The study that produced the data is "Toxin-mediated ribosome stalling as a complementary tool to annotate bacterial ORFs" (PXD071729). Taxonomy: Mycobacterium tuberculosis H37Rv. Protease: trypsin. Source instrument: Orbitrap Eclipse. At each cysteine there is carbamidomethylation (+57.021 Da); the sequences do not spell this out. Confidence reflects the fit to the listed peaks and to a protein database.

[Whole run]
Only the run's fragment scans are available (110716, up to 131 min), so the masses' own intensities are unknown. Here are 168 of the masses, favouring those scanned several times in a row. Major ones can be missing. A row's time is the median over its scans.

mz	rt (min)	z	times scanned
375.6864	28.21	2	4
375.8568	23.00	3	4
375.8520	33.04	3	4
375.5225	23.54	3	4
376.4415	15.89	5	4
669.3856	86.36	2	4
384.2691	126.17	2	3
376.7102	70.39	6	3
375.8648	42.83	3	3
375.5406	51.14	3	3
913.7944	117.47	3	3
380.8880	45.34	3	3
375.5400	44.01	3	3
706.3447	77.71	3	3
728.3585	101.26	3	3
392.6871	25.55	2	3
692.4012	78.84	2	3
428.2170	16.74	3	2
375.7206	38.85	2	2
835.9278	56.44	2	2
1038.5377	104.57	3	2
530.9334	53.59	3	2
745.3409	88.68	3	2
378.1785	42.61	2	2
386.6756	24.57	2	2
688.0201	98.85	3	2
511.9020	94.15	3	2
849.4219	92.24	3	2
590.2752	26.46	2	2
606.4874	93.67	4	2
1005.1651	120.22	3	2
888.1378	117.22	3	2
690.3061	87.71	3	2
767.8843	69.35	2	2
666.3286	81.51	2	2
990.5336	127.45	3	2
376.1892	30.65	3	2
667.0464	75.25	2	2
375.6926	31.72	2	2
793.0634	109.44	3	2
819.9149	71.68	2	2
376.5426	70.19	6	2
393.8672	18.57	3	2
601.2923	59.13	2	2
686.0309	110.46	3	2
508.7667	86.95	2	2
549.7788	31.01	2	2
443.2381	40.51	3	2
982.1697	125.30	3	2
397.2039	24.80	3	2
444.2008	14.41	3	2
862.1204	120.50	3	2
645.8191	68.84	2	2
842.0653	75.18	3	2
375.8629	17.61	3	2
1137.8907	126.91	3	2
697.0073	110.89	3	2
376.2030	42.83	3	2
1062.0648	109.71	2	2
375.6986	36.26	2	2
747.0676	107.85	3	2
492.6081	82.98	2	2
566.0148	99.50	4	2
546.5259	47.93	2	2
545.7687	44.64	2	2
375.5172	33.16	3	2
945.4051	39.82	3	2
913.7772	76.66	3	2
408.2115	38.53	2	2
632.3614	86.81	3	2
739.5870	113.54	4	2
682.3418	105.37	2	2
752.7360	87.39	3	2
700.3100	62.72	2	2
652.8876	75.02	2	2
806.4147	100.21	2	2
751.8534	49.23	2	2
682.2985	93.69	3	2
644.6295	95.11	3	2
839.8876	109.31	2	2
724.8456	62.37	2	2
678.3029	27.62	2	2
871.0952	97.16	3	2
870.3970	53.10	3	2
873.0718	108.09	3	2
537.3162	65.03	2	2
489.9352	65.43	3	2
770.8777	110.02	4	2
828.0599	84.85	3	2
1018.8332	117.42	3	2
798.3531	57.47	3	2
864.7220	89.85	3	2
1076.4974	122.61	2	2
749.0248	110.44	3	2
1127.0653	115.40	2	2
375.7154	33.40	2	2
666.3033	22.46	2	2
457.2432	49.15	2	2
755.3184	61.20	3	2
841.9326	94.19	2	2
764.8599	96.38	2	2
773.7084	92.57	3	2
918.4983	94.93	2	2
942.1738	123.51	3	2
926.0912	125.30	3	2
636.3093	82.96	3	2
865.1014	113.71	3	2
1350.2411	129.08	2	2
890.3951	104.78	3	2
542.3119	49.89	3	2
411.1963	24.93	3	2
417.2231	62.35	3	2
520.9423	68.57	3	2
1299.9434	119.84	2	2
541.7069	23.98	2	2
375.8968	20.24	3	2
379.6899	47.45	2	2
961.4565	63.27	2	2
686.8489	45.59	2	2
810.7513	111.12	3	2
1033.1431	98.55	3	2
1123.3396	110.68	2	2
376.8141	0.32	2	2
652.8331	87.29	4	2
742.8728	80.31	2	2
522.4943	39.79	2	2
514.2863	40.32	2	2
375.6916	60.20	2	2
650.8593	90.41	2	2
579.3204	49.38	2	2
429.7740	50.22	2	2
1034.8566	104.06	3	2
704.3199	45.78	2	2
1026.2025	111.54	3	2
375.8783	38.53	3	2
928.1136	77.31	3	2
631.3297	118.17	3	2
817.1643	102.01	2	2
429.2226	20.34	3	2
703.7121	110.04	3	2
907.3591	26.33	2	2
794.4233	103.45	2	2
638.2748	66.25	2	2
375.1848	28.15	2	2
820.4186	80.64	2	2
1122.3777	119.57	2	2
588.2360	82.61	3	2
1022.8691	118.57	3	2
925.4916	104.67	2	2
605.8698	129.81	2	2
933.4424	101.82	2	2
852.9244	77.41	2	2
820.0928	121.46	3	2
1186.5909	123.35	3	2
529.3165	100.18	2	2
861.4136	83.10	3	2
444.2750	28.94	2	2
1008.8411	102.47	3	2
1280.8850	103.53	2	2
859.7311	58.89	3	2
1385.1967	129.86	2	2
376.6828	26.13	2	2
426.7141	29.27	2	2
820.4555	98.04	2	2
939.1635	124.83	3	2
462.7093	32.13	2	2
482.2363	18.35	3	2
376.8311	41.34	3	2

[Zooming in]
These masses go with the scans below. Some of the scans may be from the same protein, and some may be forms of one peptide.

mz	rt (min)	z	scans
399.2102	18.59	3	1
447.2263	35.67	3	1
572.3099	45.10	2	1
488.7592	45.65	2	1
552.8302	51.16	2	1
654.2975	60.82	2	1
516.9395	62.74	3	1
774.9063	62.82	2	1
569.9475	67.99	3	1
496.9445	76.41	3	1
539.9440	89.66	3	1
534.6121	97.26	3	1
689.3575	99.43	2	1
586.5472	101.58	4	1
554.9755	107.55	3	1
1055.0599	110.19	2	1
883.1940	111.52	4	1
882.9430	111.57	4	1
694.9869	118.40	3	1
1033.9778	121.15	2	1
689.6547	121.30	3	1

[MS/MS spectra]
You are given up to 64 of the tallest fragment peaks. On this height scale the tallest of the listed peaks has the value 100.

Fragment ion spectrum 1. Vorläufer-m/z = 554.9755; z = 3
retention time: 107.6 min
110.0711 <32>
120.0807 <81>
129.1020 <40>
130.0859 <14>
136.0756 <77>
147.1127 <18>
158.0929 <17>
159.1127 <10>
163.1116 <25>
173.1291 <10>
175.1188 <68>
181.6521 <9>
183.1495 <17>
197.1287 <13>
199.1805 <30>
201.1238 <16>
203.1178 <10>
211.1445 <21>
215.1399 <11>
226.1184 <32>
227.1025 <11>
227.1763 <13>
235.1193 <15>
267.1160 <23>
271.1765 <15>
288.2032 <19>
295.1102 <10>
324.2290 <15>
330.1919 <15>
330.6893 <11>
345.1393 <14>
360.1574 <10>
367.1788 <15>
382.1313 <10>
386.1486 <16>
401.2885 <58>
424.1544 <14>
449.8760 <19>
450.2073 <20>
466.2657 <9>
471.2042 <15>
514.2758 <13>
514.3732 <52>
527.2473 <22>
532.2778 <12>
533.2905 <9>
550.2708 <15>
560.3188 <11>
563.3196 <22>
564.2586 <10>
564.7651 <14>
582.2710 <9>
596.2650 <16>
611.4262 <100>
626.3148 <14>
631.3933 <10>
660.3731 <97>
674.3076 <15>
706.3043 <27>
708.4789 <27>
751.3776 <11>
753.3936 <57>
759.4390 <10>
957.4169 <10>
Fragment annotation:
660.3731	y6
120.0807	imm(F)
129.1020	y1-H2O
563.3196	y5
147.1127	y1
201.1238	y2-NH3
626.3148	b7-H2O
130.0859	y1-NH3
345.1393	b4
330.6893	y6²⁺
759.4390	y7
466.2657	y4
Proposed peptides:
  TGADVSIIFVPPTFAK | 0.90
Protein: Succinate--CoA ligase [ADP-forming] subunit alpha (sucD, P9WGC7)
Looks chimeric with: M(+15.99)FEEFKEPHYGPPPLLLR, 4+, precursor 554.79. Ions: y1 175.1188, y2 288.2032, b2 295.1102, y3 401.2885, b3 424.1544, y4 514.3732, y5 611.4262, y6 708.4789

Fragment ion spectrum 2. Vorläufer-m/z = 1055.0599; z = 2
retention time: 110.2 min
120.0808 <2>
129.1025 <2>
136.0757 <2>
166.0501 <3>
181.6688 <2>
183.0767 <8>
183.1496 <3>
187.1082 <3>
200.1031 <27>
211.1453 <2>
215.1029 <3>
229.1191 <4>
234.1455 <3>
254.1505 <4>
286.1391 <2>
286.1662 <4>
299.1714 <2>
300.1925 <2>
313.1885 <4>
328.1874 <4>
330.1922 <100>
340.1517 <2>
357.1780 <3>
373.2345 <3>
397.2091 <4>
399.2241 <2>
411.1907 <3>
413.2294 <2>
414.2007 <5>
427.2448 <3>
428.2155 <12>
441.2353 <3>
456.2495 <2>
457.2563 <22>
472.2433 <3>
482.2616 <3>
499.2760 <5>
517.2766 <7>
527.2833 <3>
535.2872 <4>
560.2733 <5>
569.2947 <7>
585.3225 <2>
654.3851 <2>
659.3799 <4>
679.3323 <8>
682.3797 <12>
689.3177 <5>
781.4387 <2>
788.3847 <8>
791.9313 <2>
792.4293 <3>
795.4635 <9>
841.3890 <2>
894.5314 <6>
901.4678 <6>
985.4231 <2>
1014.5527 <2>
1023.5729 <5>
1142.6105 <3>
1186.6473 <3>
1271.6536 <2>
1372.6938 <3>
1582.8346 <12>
Fragment annotation:
200.1031	b2
1582.8346	y13
682.3797	internal PLTEQL
428.2155	b4
183.0767	b2-NH3
788.3847	y6
569.2947	internal PLTEQ
901.4678	y7
689.3177	y5
560.2733	y4
397.2091	y3
313.1885	b3
328.1874	internal IDV
527.2833	b5
1142.6105	y9
357.1780	internal QID
792.4293	y13²⁺+i
1372.6938	y11
234.1455	y2
441.2353	internal PLTE
411.1907	b4-NH3
472.2433	internal LTEQ
1014.5527	y8
136.0757	imm(Y)
1271.6536	y10
456.2495	internal QIDV
129.1025	y1-H2O
791.9313	y13²⁺
Proposed peptides:
  AQIDVPLTEQLIVEYYSK | 0.99
Protein: Small ribosomal subunit protein uS4 (rpsD, P9WH35)

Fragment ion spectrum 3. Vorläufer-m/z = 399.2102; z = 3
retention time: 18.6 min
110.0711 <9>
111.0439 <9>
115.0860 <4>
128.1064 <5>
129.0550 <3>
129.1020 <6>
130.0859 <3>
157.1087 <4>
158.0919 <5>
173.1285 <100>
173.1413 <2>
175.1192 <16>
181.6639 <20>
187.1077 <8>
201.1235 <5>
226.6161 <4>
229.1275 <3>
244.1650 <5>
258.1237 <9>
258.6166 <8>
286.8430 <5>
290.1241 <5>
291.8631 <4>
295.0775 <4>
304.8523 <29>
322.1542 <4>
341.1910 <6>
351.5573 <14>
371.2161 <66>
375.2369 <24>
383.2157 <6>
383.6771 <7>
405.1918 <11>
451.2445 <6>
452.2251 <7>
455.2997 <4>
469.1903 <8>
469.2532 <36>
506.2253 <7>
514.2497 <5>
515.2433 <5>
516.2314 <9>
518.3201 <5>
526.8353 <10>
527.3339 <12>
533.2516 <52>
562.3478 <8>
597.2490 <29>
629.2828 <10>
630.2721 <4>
Fragment annotation: no ion series assigned
Proposed peptides: none found

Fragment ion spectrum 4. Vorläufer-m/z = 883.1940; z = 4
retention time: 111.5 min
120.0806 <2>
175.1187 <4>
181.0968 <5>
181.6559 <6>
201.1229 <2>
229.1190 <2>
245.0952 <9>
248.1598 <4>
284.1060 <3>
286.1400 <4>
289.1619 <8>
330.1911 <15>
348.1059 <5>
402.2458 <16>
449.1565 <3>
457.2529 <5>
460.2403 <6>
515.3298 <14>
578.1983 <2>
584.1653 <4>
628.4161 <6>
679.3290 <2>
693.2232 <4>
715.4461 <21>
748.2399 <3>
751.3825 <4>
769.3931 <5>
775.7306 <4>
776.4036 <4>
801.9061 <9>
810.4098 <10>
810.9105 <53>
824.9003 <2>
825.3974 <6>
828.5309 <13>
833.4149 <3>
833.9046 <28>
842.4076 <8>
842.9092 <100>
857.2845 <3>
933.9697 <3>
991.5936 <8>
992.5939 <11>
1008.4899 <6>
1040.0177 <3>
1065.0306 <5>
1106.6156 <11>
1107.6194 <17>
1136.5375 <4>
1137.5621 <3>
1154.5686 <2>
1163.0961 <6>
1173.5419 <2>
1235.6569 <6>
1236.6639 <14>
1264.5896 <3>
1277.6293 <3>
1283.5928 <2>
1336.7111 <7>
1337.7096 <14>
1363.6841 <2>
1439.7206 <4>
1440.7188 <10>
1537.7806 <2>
Fragment annotation:
842.4076	y7-H2O
1163.0961	y21²⁺
1008.4899	y18²⁺
460.2403	y4
1065.0306	y19²⁺
248.1598	y2
775.7306	y21³⁺
286.1400	b3
1277.6293	y24²⁺
1154.5686	y21-NH3²⁺
120.0806	imm(F)
201.1229	a2
229.1190	b2
Proposed peptides:
  DLGFSTAIGIGGDPVIGTTHIDAIEAFERDPDTK picked at isotope +1 | 0.90
Protein: Succinate--CoA ligase [ADP-forming] subunit alpha (sucD, P9WGC7)

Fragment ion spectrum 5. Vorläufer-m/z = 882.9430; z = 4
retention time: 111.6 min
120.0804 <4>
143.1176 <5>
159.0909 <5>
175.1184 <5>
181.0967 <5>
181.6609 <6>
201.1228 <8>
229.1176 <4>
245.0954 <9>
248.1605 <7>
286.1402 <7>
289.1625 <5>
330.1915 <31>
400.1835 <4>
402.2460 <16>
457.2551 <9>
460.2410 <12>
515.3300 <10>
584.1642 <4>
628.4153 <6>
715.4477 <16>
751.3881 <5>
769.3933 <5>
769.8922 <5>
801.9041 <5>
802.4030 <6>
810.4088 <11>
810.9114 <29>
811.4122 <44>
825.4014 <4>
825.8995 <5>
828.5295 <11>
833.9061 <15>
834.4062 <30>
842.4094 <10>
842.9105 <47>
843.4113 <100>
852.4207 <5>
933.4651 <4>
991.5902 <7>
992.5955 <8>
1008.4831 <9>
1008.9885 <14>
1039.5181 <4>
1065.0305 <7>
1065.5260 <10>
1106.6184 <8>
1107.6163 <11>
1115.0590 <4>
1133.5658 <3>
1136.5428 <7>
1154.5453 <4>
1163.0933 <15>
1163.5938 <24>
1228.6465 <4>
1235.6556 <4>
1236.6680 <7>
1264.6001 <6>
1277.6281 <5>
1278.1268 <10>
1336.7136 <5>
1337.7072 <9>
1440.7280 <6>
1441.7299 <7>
Fragment annotation:
1163.5938	y21²⁺+i
1163.0933	y21²⁺
1008.9885	y18²⁺+i
460.2410	y4
1065.5260	y19²⁺+i
1278.1268	y24²⁺+i
842.4094	y7-H2O
1008.4831	y18²⁺
201.1228	a2
248.1605	y2
1065.0305	y19²⁺
286.1402	b3
1277.6281	y24²⁺
120.0804	imm(F)
229.1176	b2
Proposed peptides:
  DLGFSTAIGIGGDPVIGTTHIDAIEAFERDPDTK | 0.90
Protein: Succinate--CoA ligase [ADP-forming] subunit alpha (sucD, P9WGC7)

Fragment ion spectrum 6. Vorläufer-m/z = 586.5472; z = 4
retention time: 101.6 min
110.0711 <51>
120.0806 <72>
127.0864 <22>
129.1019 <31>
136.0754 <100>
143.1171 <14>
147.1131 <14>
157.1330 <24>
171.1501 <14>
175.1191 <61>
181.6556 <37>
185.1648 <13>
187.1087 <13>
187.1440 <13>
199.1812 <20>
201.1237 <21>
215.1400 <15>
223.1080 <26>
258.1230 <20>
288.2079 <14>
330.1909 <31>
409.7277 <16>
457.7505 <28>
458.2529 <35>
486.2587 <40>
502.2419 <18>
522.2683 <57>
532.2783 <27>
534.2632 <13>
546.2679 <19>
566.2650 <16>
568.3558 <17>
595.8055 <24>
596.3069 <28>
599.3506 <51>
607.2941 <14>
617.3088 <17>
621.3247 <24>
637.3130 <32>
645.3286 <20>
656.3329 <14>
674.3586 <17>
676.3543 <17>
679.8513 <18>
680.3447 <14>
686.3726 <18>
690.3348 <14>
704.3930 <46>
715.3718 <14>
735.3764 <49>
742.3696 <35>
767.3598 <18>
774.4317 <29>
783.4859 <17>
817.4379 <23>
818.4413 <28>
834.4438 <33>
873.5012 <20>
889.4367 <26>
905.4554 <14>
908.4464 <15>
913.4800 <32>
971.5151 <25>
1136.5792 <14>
Fragment annotation:
136.0754	imm(Y)
120.0806	imm(F)
175.1191	y1
522.2683	y4
110.0711	imm(H)
735.3764	y6
486.2587	y8²⁺
742.3696	b7
834.4438	y7
637.3130	b12²⁺
889.4367	b8
971.5151	y8
621.3247	y5
502.2419	b9²⁺
Proposed peptides:
  (-17.03)-QLVSHGHFNVNGVHVNVPSYR | 0.99
Protein: Small ribosomal subunit protein uS4 (rpsD, P9WH35)

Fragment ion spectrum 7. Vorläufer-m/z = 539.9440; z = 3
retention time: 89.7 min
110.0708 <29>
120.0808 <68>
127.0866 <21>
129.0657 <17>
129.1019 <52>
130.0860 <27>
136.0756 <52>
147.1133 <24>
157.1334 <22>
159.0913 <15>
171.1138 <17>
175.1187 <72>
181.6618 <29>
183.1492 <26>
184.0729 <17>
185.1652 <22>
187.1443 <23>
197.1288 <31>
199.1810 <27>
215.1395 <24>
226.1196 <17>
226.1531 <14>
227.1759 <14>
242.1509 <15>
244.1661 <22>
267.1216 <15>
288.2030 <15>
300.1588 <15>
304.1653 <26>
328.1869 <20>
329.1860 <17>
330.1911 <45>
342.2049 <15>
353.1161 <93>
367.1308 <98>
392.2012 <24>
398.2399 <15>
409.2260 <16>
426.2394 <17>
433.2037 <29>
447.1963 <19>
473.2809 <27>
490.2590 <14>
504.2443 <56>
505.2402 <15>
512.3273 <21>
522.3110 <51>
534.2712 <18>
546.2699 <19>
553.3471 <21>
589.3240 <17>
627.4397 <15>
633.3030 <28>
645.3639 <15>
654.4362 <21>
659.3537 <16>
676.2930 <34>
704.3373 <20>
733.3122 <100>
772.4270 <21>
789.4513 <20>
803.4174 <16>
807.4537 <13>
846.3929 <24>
Fragment annotation:
733.3122	y7
175.1187	y1
504.2443	y4
676.2930	y6
433.2037	y3
473.2809	b4
199.1810	a2
304.1653	y2
846.3929	y8
772.4270	b7
534.2712	p-NH3³⁺
227.1759	b2
Proposed peptides:
  LIVM(+15.99)IGEIGGDAEER | 0.99
Protein: Succinate--CoA ligase [ADP-forming] subunit alpha (sucD, P9WGC7)

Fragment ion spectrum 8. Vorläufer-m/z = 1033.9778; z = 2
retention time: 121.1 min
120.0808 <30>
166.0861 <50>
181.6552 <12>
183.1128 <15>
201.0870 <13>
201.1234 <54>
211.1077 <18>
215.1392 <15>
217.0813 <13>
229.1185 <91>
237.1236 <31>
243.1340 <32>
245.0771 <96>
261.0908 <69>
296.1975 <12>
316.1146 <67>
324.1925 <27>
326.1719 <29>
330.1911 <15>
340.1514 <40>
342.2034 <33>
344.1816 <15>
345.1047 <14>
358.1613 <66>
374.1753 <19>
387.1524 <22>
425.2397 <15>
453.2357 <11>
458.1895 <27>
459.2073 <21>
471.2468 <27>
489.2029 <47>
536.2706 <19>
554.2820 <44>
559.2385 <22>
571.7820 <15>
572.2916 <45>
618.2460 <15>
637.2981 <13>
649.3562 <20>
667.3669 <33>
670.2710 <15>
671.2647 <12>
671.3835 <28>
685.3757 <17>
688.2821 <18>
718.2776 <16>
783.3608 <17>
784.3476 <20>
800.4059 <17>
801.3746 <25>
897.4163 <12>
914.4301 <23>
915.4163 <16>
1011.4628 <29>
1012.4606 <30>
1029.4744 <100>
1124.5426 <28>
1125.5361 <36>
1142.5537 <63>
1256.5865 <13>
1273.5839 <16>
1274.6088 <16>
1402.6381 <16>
Fragment annotation:
1029.4744	b9
245.0771	internal DE
229.1185	b2
261.0908	internal ME
316.1146	internal DEA
358.1613	internal ELD
1142.5537	b10
201.1234	a2
166.0861	y1
489.2029	internal DIME
572.2916	b5
554.2820	b5-H2O
340.1514	internal ELD-H2O
1125.5361	b10-NH3
667.3669	b6-H2O
342.2034	b3
243.1340	internal IE
237.1236	y2
120.0808	imm(F)
1012.4606	b9-H2O+i
326.1719	internal IET-H2O
1011.4628	b9-H2O
1124.5426	b10-H2O
458.1895	internal LDND
324.1925	b3-H2O
471.2468	b4
387.1524	internal DEAA
459.2073	internal ETLD
374.1753	internal IME
211.1077	b2-H2O
800.4059	b7
685.3757	b6
1273.5839	b11
1402.6381	b12
344.1816	internal IET
215.1392	internal TL
345.1047	internal DND
201.0870	internal EA
217.0813	internal DE-CO
897.4163	b8-NH3
453.2357	b4-H2O
Proposed peptides:
  EVIETLDNDIMELDEAAF | 0.99
Protein: Broad-specificity linear acyl-CoA dehydrogenase FadE5 (fadE5, O53666)

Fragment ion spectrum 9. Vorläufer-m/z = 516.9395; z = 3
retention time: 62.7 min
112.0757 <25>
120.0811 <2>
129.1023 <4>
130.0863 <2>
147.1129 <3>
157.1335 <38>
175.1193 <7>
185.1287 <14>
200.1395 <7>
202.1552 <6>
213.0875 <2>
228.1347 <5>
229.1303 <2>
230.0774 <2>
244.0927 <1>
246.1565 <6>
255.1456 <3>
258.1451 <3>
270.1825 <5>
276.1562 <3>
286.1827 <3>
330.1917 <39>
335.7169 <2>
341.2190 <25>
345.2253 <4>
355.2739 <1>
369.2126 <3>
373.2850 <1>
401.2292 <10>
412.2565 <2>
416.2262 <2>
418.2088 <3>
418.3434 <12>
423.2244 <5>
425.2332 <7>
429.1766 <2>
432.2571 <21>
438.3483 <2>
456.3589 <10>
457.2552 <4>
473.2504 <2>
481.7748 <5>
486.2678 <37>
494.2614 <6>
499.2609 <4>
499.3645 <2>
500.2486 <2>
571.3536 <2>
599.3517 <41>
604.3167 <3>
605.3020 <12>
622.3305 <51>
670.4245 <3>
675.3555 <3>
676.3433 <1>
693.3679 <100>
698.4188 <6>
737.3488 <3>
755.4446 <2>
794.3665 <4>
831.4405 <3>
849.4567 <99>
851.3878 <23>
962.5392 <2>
Fragment annotation:
599.3517	b5
486.2678	b4
851.3878	y8
605.3020	y5-NH3
494.2614	y4
698.4188	b6
423.2244	y3
270.1825	internal LVG
794.3665	y7
129.1023	y1-H2O
147.1129	y1
670.4245	a6
604.3167	y5-H2O
737.3488	y6
276.1562	y2
258.1451	y2-H2O
120.0811	imm(F)
571.3536	a5
230.0774	internal GGD
130.0863	y1-NH3
755.4446	b7
Proposed peptides:
  LRTDLVGGDQAFEK | 0.99
Protein: Small ribosomal subunit protein uS4 (rpsD, P9WH35)

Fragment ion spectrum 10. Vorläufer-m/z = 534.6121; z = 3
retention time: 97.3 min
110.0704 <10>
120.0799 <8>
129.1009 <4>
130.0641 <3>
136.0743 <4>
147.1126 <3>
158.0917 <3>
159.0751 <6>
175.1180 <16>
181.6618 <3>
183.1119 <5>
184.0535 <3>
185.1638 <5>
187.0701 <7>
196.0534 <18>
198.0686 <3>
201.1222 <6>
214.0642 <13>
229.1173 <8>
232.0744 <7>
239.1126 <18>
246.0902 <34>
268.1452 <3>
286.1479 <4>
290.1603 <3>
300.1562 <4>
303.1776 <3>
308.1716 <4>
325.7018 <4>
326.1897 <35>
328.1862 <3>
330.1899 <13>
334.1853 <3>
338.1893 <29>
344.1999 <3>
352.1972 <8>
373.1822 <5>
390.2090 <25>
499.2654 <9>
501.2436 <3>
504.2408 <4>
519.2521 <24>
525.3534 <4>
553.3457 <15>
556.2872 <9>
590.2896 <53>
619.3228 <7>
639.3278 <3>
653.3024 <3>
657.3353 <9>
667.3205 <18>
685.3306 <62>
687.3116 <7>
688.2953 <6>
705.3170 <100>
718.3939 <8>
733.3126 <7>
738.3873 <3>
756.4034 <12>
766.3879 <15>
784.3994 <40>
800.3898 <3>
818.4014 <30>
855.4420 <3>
Relative to scan 7, this peptide measures about 16.00 Da lighter. Recurring here: that scan's y1, y4 and y7.
Fragment annotation:
175.1180	y1
733.3126	y7
286.1479	y2-H2O
504.2408	y4
158.0917	y1-NH3
Proposed peptides:
  LIVMIGEIGGDAEER | 0.60
  none of these | 0.40
Protein: Succinate--CoA ligase [ADP-forming] subunit alpha (sucD, P9WGC7), if the peptide is right
Looks chimeric with: HTIFGEVIDAESQR, 3+, precursor 534.60. Ions: b2 239.1126, y2 303.1776, b3 352.1972, y3 390.2090, b4 499.2654, y4 519.2521, b5 556.2872, y5 590.2896, b6 685.3306, y6 705.3170, b7 784.3994, y7 818.4014

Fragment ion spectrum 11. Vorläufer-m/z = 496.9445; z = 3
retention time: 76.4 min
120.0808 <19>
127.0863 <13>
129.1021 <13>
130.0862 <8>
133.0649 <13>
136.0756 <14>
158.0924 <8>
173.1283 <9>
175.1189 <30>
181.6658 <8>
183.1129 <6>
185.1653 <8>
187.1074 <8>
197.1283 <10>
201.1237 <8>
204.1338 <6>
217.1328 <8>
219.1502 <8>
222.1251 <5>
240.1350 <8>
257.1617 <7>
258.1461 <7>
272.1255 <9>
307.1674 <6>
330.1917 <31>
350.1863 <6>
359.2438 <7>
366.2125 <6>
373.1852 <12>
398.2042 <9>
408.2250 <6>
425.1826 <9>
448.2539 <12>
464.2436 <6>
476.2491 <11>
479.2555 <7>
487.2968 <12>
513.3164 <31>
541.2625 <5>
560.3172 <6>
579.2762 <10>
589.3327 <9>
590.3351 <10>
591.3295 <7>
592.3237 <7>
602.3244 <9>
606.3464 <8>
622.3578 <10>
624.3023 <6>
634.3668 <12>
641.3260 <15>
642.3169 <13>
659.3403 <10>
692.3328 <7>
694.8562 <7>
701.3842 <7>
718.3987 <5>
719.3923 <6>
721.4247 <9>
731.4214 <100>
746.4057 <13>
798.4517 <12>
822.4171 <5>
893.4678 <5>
Fragment annotation:
731.4214	y6
175.1189	y1
120.0808	imm(F)
641.3260	b6-H2O
642.3169	b6-NH3
487.2968	y4
634.3668	y5
373.1852	internal PFQ
659.3403	b6
158.0924	y1-NH3
359.2438	y3
366.2125	y6²⁺
541.2625	b5-NH3
Proposed peptides:
  DKSLNTVPFQIAR | 0.99
Protein: Small ribosomal subunit protein uS4 (rpsD, P9WH35)

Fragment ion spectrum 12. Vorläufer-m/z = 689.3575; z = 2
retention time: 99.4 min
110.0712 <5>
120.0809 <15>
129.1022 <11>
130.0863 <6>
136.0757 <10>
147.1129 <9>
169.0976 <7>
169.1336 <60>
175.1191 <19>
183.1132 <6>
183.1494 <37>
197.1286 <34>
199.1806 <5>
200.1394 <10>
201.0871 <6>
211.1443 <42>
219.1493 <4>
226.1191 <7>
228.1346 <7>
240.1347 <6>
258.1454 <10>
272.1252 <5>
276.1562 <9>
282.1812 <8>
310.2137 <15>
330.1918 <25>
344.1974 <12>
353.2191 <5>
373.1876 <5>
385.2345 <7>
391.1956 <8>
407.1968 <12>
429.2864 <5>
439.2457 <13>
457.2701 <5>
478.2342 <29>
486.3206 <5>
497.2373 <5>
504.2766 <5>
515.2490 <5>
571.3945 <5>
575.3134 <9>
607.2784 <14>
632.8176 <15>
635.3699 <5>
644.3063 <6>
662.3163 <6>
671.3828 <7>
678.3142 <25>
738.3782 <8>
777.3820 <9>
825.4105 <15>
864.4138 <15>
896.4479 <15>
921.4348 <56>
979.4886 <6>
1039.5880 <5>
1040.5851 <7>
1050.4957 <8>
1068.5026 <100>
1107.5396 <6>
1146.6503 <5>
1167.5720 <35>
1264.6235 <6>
Fragment annotation:
1068.5026	y10
169.1336	internal PV-CO
921.4348	y9
211.1443	b2
183.1494	a2
1167.5720	y11
197.1286	internal PV
478.2342	y4
678.3142	y6
310.2137	b3
864.4138	y8
632.8176	y12²⁺
120.0809	imm(F)
607.2784	y5
407.1968	y3
344.1974	internal PVF
129.1022	y1-H2O
258.1454	y2-H2O
276.1562	y2
777.3820	y7
147.1129	y1
391.1956	internal VFGS
1050.4957	y10-H2O
201.0871	internal AE
1264.6235	y12
130.0863	y1-NH3
272.1252	internal AEA
Proposed peptides:
  LPVFGSVAEAMEK | 0.99
Protein: Succinate--CoA ligase [ADP-forming] subunit alpha (sucD, P9WGC7)

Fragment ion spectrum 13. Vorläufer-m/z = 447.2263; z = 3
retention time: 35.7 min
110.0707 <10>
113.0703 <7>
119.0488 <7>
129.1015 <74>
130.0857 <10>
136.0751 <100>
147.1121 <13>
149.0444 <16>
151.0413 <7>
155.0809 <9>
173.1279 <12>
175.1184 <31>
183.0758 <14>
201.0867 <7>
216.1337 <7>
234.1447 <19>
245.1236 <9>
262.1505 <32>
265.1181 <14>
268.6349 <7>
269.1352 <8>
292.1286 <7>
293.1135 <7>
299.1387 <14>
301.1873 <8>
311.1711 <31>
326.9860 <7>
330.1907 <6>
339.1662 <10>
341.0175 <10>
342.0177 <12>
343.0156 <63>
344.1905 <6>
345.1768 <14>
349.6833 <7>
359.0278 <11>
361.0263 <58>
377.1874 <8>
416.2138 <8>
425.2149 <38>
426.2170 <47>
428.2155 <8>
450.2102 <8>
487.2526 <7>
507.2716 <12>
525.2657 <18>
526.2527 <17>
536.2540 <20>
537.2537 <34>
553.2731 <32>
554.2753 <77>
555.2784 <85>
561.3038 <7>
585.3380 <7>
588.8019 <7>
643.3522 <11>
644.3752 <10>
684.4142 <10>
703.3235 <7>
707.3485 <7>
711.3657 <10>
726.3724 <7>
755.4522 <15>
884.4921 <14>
Fragment annotation:
136.0751	imm(Y)
129.1015	y1-H2O
755.4522	y7
299.1387	a2
884.4921	y8
147.1121	y1
507.2716	y9²⁺
130.0857	y1-NH3
684.4142	y6
301.1873	y3
585.3380	y5
588.8019	y10²⁺
Proposed peptides:
  YYEEAVRQPGK | 0.99
Protein: Small ribosomal subunit protein uS4 (rpsD, P9WH35)
Looks chimeric with: SKAEAESLYQSK, 3+, precursor 447.56. Ions: b2 216.1337, y2 234.1447, b4 416.2138, b5 487.2526, y4 525.2657, b7 703.3235

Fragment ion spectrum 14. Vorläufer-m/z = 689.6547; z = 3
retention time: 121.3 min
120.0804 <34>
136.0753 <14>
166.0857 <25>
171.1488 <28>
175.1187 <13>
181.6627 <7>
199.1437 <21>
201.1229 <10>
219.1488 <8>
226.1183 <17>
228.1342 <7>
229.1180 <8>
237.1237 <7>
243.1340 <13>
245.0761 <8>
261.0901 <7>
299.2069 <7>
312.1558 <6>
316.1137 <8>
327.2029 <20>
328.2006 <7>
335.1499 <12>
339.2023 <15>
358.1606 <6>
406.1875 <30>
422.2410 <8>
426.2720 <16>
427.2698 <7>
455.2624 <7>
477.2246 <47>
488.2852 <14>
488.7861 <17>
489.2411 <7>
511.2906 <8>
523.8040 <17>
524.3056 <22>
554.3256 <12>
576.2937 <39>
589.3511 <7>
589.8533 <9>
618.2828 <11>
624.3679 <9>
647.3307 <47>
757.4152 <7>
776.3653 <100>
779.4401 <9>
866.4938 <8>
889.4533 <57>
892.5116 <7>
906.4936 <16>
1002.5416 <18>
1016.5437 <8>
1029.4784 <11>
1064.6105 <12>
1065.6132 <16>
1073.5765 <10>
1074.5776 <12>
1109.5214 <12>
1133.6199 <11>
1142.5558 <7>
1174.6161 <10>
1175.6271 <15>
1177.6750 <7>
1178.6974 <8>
Same neutral mass as scan 8, at another charge and at about the same time. Shared peaks include scan 8's b2, b9, b10, y1 and y2.
Fragment annotation:
120.0804	imm(F)
166.0857	y1
1029.4784	b9
201.1229	a2
229.1180	b2
1142.5558	b10
237.1237	y2
Proposed peptides:
  EVIETLDNDIMELDEAAF | 0.90
Protein: Broad-specificity linear acyl-CoA dehydrogenase FadE5 (fadE5, O53666)

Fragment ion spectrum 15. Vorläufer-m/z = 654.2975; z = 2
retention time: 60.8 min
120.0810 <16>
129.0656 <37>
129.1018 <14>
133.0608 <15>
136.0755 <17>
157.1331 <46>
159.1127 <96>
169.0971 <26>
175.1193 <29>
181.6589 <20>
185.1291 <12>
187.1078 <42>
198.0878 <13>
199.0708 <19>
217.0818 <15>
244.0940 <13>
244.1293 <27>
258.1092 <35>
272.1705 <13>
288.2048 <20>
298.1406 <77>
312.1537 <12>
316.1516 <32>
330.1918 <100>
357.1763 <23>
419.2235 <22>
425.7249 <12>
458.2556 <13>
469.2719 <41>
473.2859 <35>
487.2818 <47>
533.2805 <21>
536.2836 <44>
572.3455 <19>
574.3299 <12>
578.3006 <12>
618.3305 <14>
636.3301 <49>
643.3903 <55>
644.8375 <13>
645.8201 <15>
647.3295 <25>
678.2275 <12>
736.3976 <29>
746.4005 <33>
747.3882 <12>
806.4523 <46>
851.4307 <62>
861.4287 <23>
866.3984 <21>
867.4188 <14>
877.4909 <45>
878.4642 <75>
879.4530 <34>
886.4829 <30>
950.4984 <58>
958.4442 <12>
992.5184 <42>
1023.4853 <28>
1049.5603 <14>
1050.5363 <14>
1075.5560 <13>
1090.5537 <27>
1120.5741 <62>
Fragment annotation: no ion series assigned
Proposed peptides: no confident match
A peptide near this m/z would explain some peaks: SVGADAYAVAVQR, 2+, precursor 653.84. Ions: y1 175.1193, b2 187.1078, b3 244.1293, y4 473.2859, y6 643.3903, y7 806.4523, y8 877.4909, y9 992.5184, y11 1120.5741

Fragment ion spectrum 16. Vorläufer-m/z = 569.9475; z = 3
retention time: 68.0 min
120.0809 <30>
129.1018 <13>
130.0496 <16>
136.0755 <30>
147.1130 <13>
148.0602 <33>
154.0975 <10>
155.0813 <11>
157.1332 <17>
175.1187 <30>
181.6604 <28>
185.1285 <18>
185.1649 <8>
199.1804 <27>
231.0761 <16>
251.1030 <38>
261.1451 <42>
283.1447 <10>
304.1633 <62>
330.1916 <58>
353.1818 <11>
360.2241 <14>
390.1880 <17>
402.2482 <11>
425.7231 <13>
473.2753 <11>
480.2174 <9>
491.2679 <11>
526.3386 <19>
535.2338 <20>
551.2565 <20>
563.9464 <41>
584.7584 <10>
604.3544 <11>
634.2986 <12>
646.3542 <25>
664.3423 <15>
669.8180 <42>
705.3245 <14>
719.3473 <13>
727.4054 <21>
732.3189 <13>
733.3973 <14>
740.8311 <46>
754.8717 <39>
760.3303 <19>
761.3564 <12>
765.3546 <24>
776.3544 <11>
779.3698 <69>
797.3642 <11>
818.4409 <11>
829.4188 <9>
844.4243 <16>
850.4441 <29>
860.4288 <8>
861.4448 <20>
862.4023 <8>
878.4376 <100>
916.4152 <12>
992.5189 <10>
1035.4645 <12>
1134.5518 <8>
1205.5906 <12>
Fragment annotation:
304.1633	y2
669.8180	y14²⁺
563.9464	p-H2O³⁺
754.8717	y16²⁺
175.1187	y1
705.3245	y7
719.3473	y15²⁺
634.2986	y13²⁺
353.1818	b4-NH3
776.3544	y8
584.7584	y12²⁺
Proposed peptides:
  QAAVAVAALDAGATGDER + a sodium ion in place of a proton (+21.982 Da) (site open) | 0.90
Protein: Broad-specificity linear acyl-CoA dehydrogenase FadE5 (fadE5, O53666)

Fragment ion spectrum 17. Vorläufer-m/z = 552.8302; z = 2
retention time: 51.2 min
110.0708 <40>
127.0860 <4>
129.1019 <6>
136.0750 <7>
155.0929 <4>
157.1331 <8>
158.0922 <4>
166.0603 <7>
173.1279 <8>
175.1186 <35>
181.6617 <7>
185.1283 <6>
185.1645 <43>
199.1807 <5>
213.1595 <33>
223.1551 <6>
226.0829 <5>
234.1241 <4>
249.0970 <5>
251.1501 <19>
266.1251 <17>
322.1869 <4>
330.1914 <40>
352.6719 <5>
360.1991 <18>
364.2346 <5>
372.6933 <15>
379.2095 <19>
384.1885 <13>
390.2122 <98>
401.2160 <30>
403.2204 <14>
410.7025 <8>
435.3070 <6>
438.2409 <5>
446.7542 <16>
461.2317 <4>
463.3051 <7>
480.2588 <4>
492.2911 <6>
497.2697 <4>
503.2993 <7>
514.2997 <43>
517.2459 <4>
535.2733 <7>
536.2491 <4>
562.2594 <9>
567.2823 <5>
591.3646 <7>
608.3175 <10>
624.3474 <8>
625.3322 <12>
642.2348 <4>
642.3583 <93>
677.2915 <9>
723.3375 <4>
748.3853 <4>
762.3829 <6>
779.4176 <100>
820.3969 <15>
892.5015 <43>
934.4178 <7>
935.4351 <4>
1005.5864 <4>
Fragment annotation:
779.4176	y6
390.2122	y6²⁺
642.3583	y5
185.1645	a2
514.2997	y4
892.5015	y7
110.0708	imm(H)
175.1186	y1
213.1595	b2
401.2160	y3
251.1501	internal IH
379.2095	internal IHQ
266.1251	internal HQ
446.7542	y7²⁺
384.1885	y3-NH3
625.3322	y5-NH3
624.3474	y5-H2O
503.2993	y8²⁺
463.3051	b4
591.3646	b5
492.2911	internal LIHQ
435.3070	a4
223.1551	internal IH-CO
438.2409	y7-NH3²⁺
364.2346	internal LIH
497.2697	y4-NH3
158.0922	y1-NH3
1005.5864	y8
Proposed peptides:
  VLIHQLPER | 0.99
Protein: Small ribosomal subunit protein uS4 (rpsD, P9WH35)

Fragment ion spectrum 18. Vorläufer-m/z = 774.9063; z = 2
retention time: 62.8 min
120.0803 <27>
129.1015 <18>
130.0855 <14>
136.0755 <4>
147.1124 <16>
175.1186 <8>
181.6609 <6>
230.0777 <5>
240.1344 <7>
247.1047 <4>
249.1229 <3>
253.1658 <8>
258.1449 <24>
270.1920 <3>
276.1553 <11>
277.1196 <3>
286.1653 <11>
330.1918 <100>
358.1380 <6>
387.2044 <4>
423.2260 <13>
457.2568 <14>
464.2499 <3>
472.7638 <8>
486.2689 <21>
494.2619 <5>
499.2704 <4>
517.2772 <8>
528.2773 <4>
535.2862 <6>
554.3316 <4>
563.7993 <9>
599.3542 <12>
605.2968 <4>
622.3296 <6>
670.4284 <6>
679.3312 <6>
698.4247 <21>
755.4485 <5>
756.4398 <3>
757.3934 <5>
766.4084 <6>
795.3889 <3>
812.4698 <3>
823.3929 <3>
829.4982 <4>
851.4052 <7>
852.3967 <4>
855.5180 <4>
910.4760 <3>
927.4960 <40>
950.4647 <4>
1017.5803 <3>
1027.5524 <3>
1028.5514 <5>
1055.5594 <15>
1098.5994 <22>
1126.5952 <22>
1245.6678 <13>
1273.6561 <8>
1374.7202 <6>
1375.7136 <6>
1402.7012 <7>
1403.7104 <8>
The same neutral mass as scan 9, in a different charge state and at about the same time. Recurring here: scan 9's b5, b6, b7, y1, y2, y3, y4 and y8.
Fragment annotation:
927.4960	b9
120.0803	imm(F)
258.1449	y2-H2O
1098.5994	a11
1126.5952	b11
486.2689	b4
698.4247	b6
129.1015	y1-H2O
147.1124	y1
1055.5594	b10
130.0855	y1-NH3
423.2260	y3
1245.6678	a12
599.3542	b5
276.1553	y2
563.7993	b11²⁺
253.1658	b2-NH3
1273.6561	b12
1403.7104	b13+i
1402.7012	b13
851.4052	y8
766.4084	p-NH3²⁺
358.1380	internal GGDQ
622.3296	y5
670.4284	a6
230.0777	internal GGD
494.2619	y4
755.4485	b7
950.4647	y9
605.2968	y5-NH3
528.2773	b10²⁺
812.4698	b8
910.4760	b9-NH3
270.1920	b2
1027.5524	a10
464.2499	b9²⁺
277.1196	internal FE
249.1229	internal FE-CO
Proposed peptides:
  LRTDLVGGDQAFEK | 0.99
Protein: Small ribosomal subunit protein uS4 (rpsD, P9WH35)

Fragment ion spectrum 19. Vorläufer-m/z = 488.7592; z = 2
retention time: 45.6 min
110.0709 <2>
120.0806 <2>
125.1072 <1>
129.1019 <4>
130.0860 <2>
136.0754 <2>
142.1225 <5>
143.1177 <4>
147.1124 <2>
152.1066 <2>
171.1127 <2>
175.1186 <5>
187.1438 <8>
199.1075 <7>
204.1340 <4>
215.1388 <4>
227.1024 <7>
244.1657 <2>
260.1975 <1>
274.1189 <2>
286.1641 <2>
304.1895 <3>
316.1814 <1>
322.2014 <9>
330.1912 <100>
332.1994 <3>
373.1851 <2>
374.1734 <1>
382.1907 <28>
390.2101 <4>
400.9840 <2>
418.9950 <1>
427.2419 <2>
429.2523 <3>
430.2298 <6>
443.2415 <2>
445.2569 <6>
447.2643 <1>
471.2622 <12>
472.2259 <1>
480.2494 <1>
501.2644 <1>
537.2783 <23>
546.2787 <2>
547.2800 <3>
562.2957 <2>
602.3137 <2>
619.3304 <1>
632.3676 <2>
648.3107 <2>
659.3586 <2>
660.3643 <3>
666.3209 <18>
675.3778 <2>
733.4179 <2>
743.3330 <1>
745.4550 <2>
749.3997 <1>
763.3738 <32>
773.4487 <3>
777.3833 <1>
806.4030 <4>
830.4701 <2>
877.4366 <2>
Fragment annotation:
430.2298	y4
129.1019	y1-H2O
204.1340	y2
806.4030	y8
143.1177	a2
120.0806	imm(F)
171.1127	b2
147.1124	y1
602.3137	y6
130.0860	y1-NH3
877.4366	y9
480.2494	p-NH3²⁺
501.2644	y5
Proposed peptides:
  VAGFTAPEGK | 0.90
Protein: Succinate--CoA ligase [ADP-forming] subunit alpha (sucD, P9WGC7)

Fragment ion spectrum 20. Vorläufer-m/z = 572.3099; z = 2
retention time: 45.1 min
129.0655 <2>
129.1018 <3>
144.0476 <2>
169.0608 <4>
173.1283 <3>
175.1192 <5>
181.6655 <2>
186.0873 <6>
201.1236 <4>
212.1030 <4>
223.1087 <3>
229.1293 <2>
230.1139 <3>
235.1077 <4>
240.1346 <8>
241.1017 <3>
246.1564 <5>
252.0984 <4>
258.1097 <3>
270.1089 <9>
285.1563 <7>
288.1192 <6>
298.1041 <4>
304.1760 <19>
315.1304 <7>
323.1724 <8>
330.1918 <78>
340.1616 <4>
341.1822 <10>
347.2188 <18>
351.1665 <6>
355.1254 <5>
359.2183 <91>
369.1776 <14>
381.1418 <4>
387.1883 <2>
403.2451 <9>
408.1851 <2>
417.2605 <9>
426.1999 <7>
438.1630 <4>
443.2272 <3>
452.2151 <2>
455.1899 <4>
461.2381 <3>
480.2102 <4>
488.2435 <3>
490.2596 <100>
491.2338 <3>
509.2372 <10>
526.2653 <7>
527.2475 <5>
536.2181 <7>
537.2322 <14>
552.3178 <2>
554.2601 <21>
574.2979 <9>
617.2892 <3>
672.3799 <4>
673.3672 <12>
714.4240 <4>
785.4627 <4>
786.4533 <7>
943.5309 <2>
Fragment annotation:
673.3672	y7
574.2979	y6
786.4533	y8
246.1564	y2
175.1192	y1
340.1616	b4-H2O
212.1030	b3-H2O
230.1139	b3
443.2272	y4-NH3
129.0655	b2
552.3178	b6-H2O
229.1293	y2-NH3
Proposed peptides:
  AGTQIVGGVN(+0.98)AR | 0.85
  none of these | 0.15
Protein: Succinate--CoA ligase [ADP-forming] subunit alpha (sucD, P9WGC7)

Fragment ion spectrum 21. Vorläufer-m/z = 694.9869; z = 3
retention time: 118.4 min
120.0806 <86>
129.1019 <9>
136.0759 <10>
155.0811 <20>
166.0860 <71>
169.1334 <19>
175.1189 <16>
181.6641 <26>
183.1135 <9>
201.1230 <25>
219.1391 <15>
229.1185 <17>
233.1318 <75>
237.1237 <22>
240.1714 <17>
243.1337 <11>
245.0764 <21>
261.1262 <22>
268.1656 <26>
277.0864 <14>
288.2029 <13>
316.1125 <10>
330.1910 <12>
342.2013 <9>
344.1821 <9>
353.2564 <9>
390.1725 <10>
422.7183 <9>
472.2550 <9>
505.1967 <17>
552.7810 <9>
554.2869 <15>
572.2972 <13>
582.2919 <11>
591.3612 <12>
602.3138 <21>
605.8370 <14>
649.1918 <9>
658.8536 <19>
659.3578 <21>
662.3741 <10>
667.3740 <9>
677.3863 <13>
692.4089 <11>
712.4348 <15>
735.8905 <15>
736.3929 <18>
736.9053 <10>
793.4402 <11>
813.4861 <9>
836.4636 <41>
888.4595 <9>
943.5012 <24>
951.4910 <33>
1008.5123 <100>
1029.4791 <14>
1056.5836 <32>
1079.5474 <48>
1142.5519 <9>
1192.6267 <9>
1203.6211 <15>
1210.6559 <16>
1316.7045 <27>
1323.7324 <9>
Against scan 14, this peptide measures about 16.00 Da heavier. Recurring here: scan 14's b2, b9, b10, y1 and y2.
Fragment annotation:
120.0806	imm(F)
166.0860	y1
201.1230	a2
237.1237	y2
229.1185	b2
505.1967	internal DIM(+15.99)E
554.2869	b5-H2O
1029.4791	b9
572.2972	b5
390.1725	internal IM(+15.99)E
316.1125	internal DEA
344.1821	internal IET
1142.5519	b10
342.2013	b3
667.3740	b6-H2O
Proposed peptides:
  EVIETLDNDIM(+15.99)ELDEAAF | 0.90
Protein: Broad-specificity linear acyl-CoA dehydrogenase FadE5 (fadE5, O53666)

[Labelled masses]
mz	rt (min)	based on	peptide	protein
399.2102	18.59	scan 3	not assigned	-
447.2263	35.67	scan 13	YYEEAVRQPGK	rpsD
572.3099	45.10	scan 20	AGTQIVGGVN(+0.98)AR	sucD
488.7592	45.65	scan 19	VAGFTAPEGK	sucD
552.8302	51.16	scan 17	VLIHQLPER	rpsD
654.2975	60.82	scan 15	not assigned	-
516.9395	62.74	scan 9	LRTDLVGGDQAFEK	rpsD
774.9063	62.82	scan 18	LRTDLVGGDQAFEK	rpsD
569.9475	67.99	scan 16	QAAVAVAALDAGATGDER with a sodium ion in place of a proton (+21.982 Da) (unlocalised)	fadE5
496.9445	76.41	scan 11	DKSLNTVPFQIAR	rpsD
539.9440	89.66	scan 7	LIVM(+15.99)IGEIGGDAEER	sucD
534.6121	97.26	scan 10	LIVMIGEIGGDAEER (uncertain)	sucD, if the peptide is right
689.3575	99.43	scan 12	LPVFGSVAEAMEK	sucD
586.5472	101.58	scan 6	(-17.03)-QLVSHGHFNVNGVHVNVPSYR	rpsD
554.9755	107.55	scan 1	TGADVSIIFVPPTFAK	sucD
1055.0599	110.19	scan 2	AQIDVPLTEQLIVEYYSK	rpsD
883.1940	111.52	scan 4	DLGFSTAIGIGGDPVIGTTHIDAIEAFERDPDTK picked at isotope +1	sucD
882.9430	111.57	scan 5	DLGFSTAIGIGGDPVIGTTHIDAIEAFERDPDTK	sucD
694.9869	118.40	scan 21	EVIETLDNDIM(+15.99)ELDEAAF	fadE5
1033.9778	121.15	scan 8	EVIETLDNDIMELDEAAF	fadE5
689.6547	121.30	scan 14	EVIETLDNDIMELDEAAF	fadE5

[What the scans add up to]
- Scans 1, 4, 5, 7, 12, 19 and 20: 6 peptides of Succinate--CoA ligase [ADP-forming] subunit alpha (sucD, P9WGC7). These scans cover residues 34-45, 63-91, 181-229 and 246-255 of its 303 residues. Scan 10 may belong here too.
- Scans 2, 6, 9, 11, 13, 17 and 18: 6 peptides of Small ribosomal subunit protein uS4 (rpsD, P9WH35). These scans cover residues 15-28, 70-80, 111-131, 142-154 and 175-201 of its 201 residues.
- Scans 8, 14, 16 and 21: 2 peptides of Broad-specificity linear acyl-CoA dehydrogenase FadE5 (fadE5, O53666). These scans cover residues 551-568 and 594-611 of its 611 residues.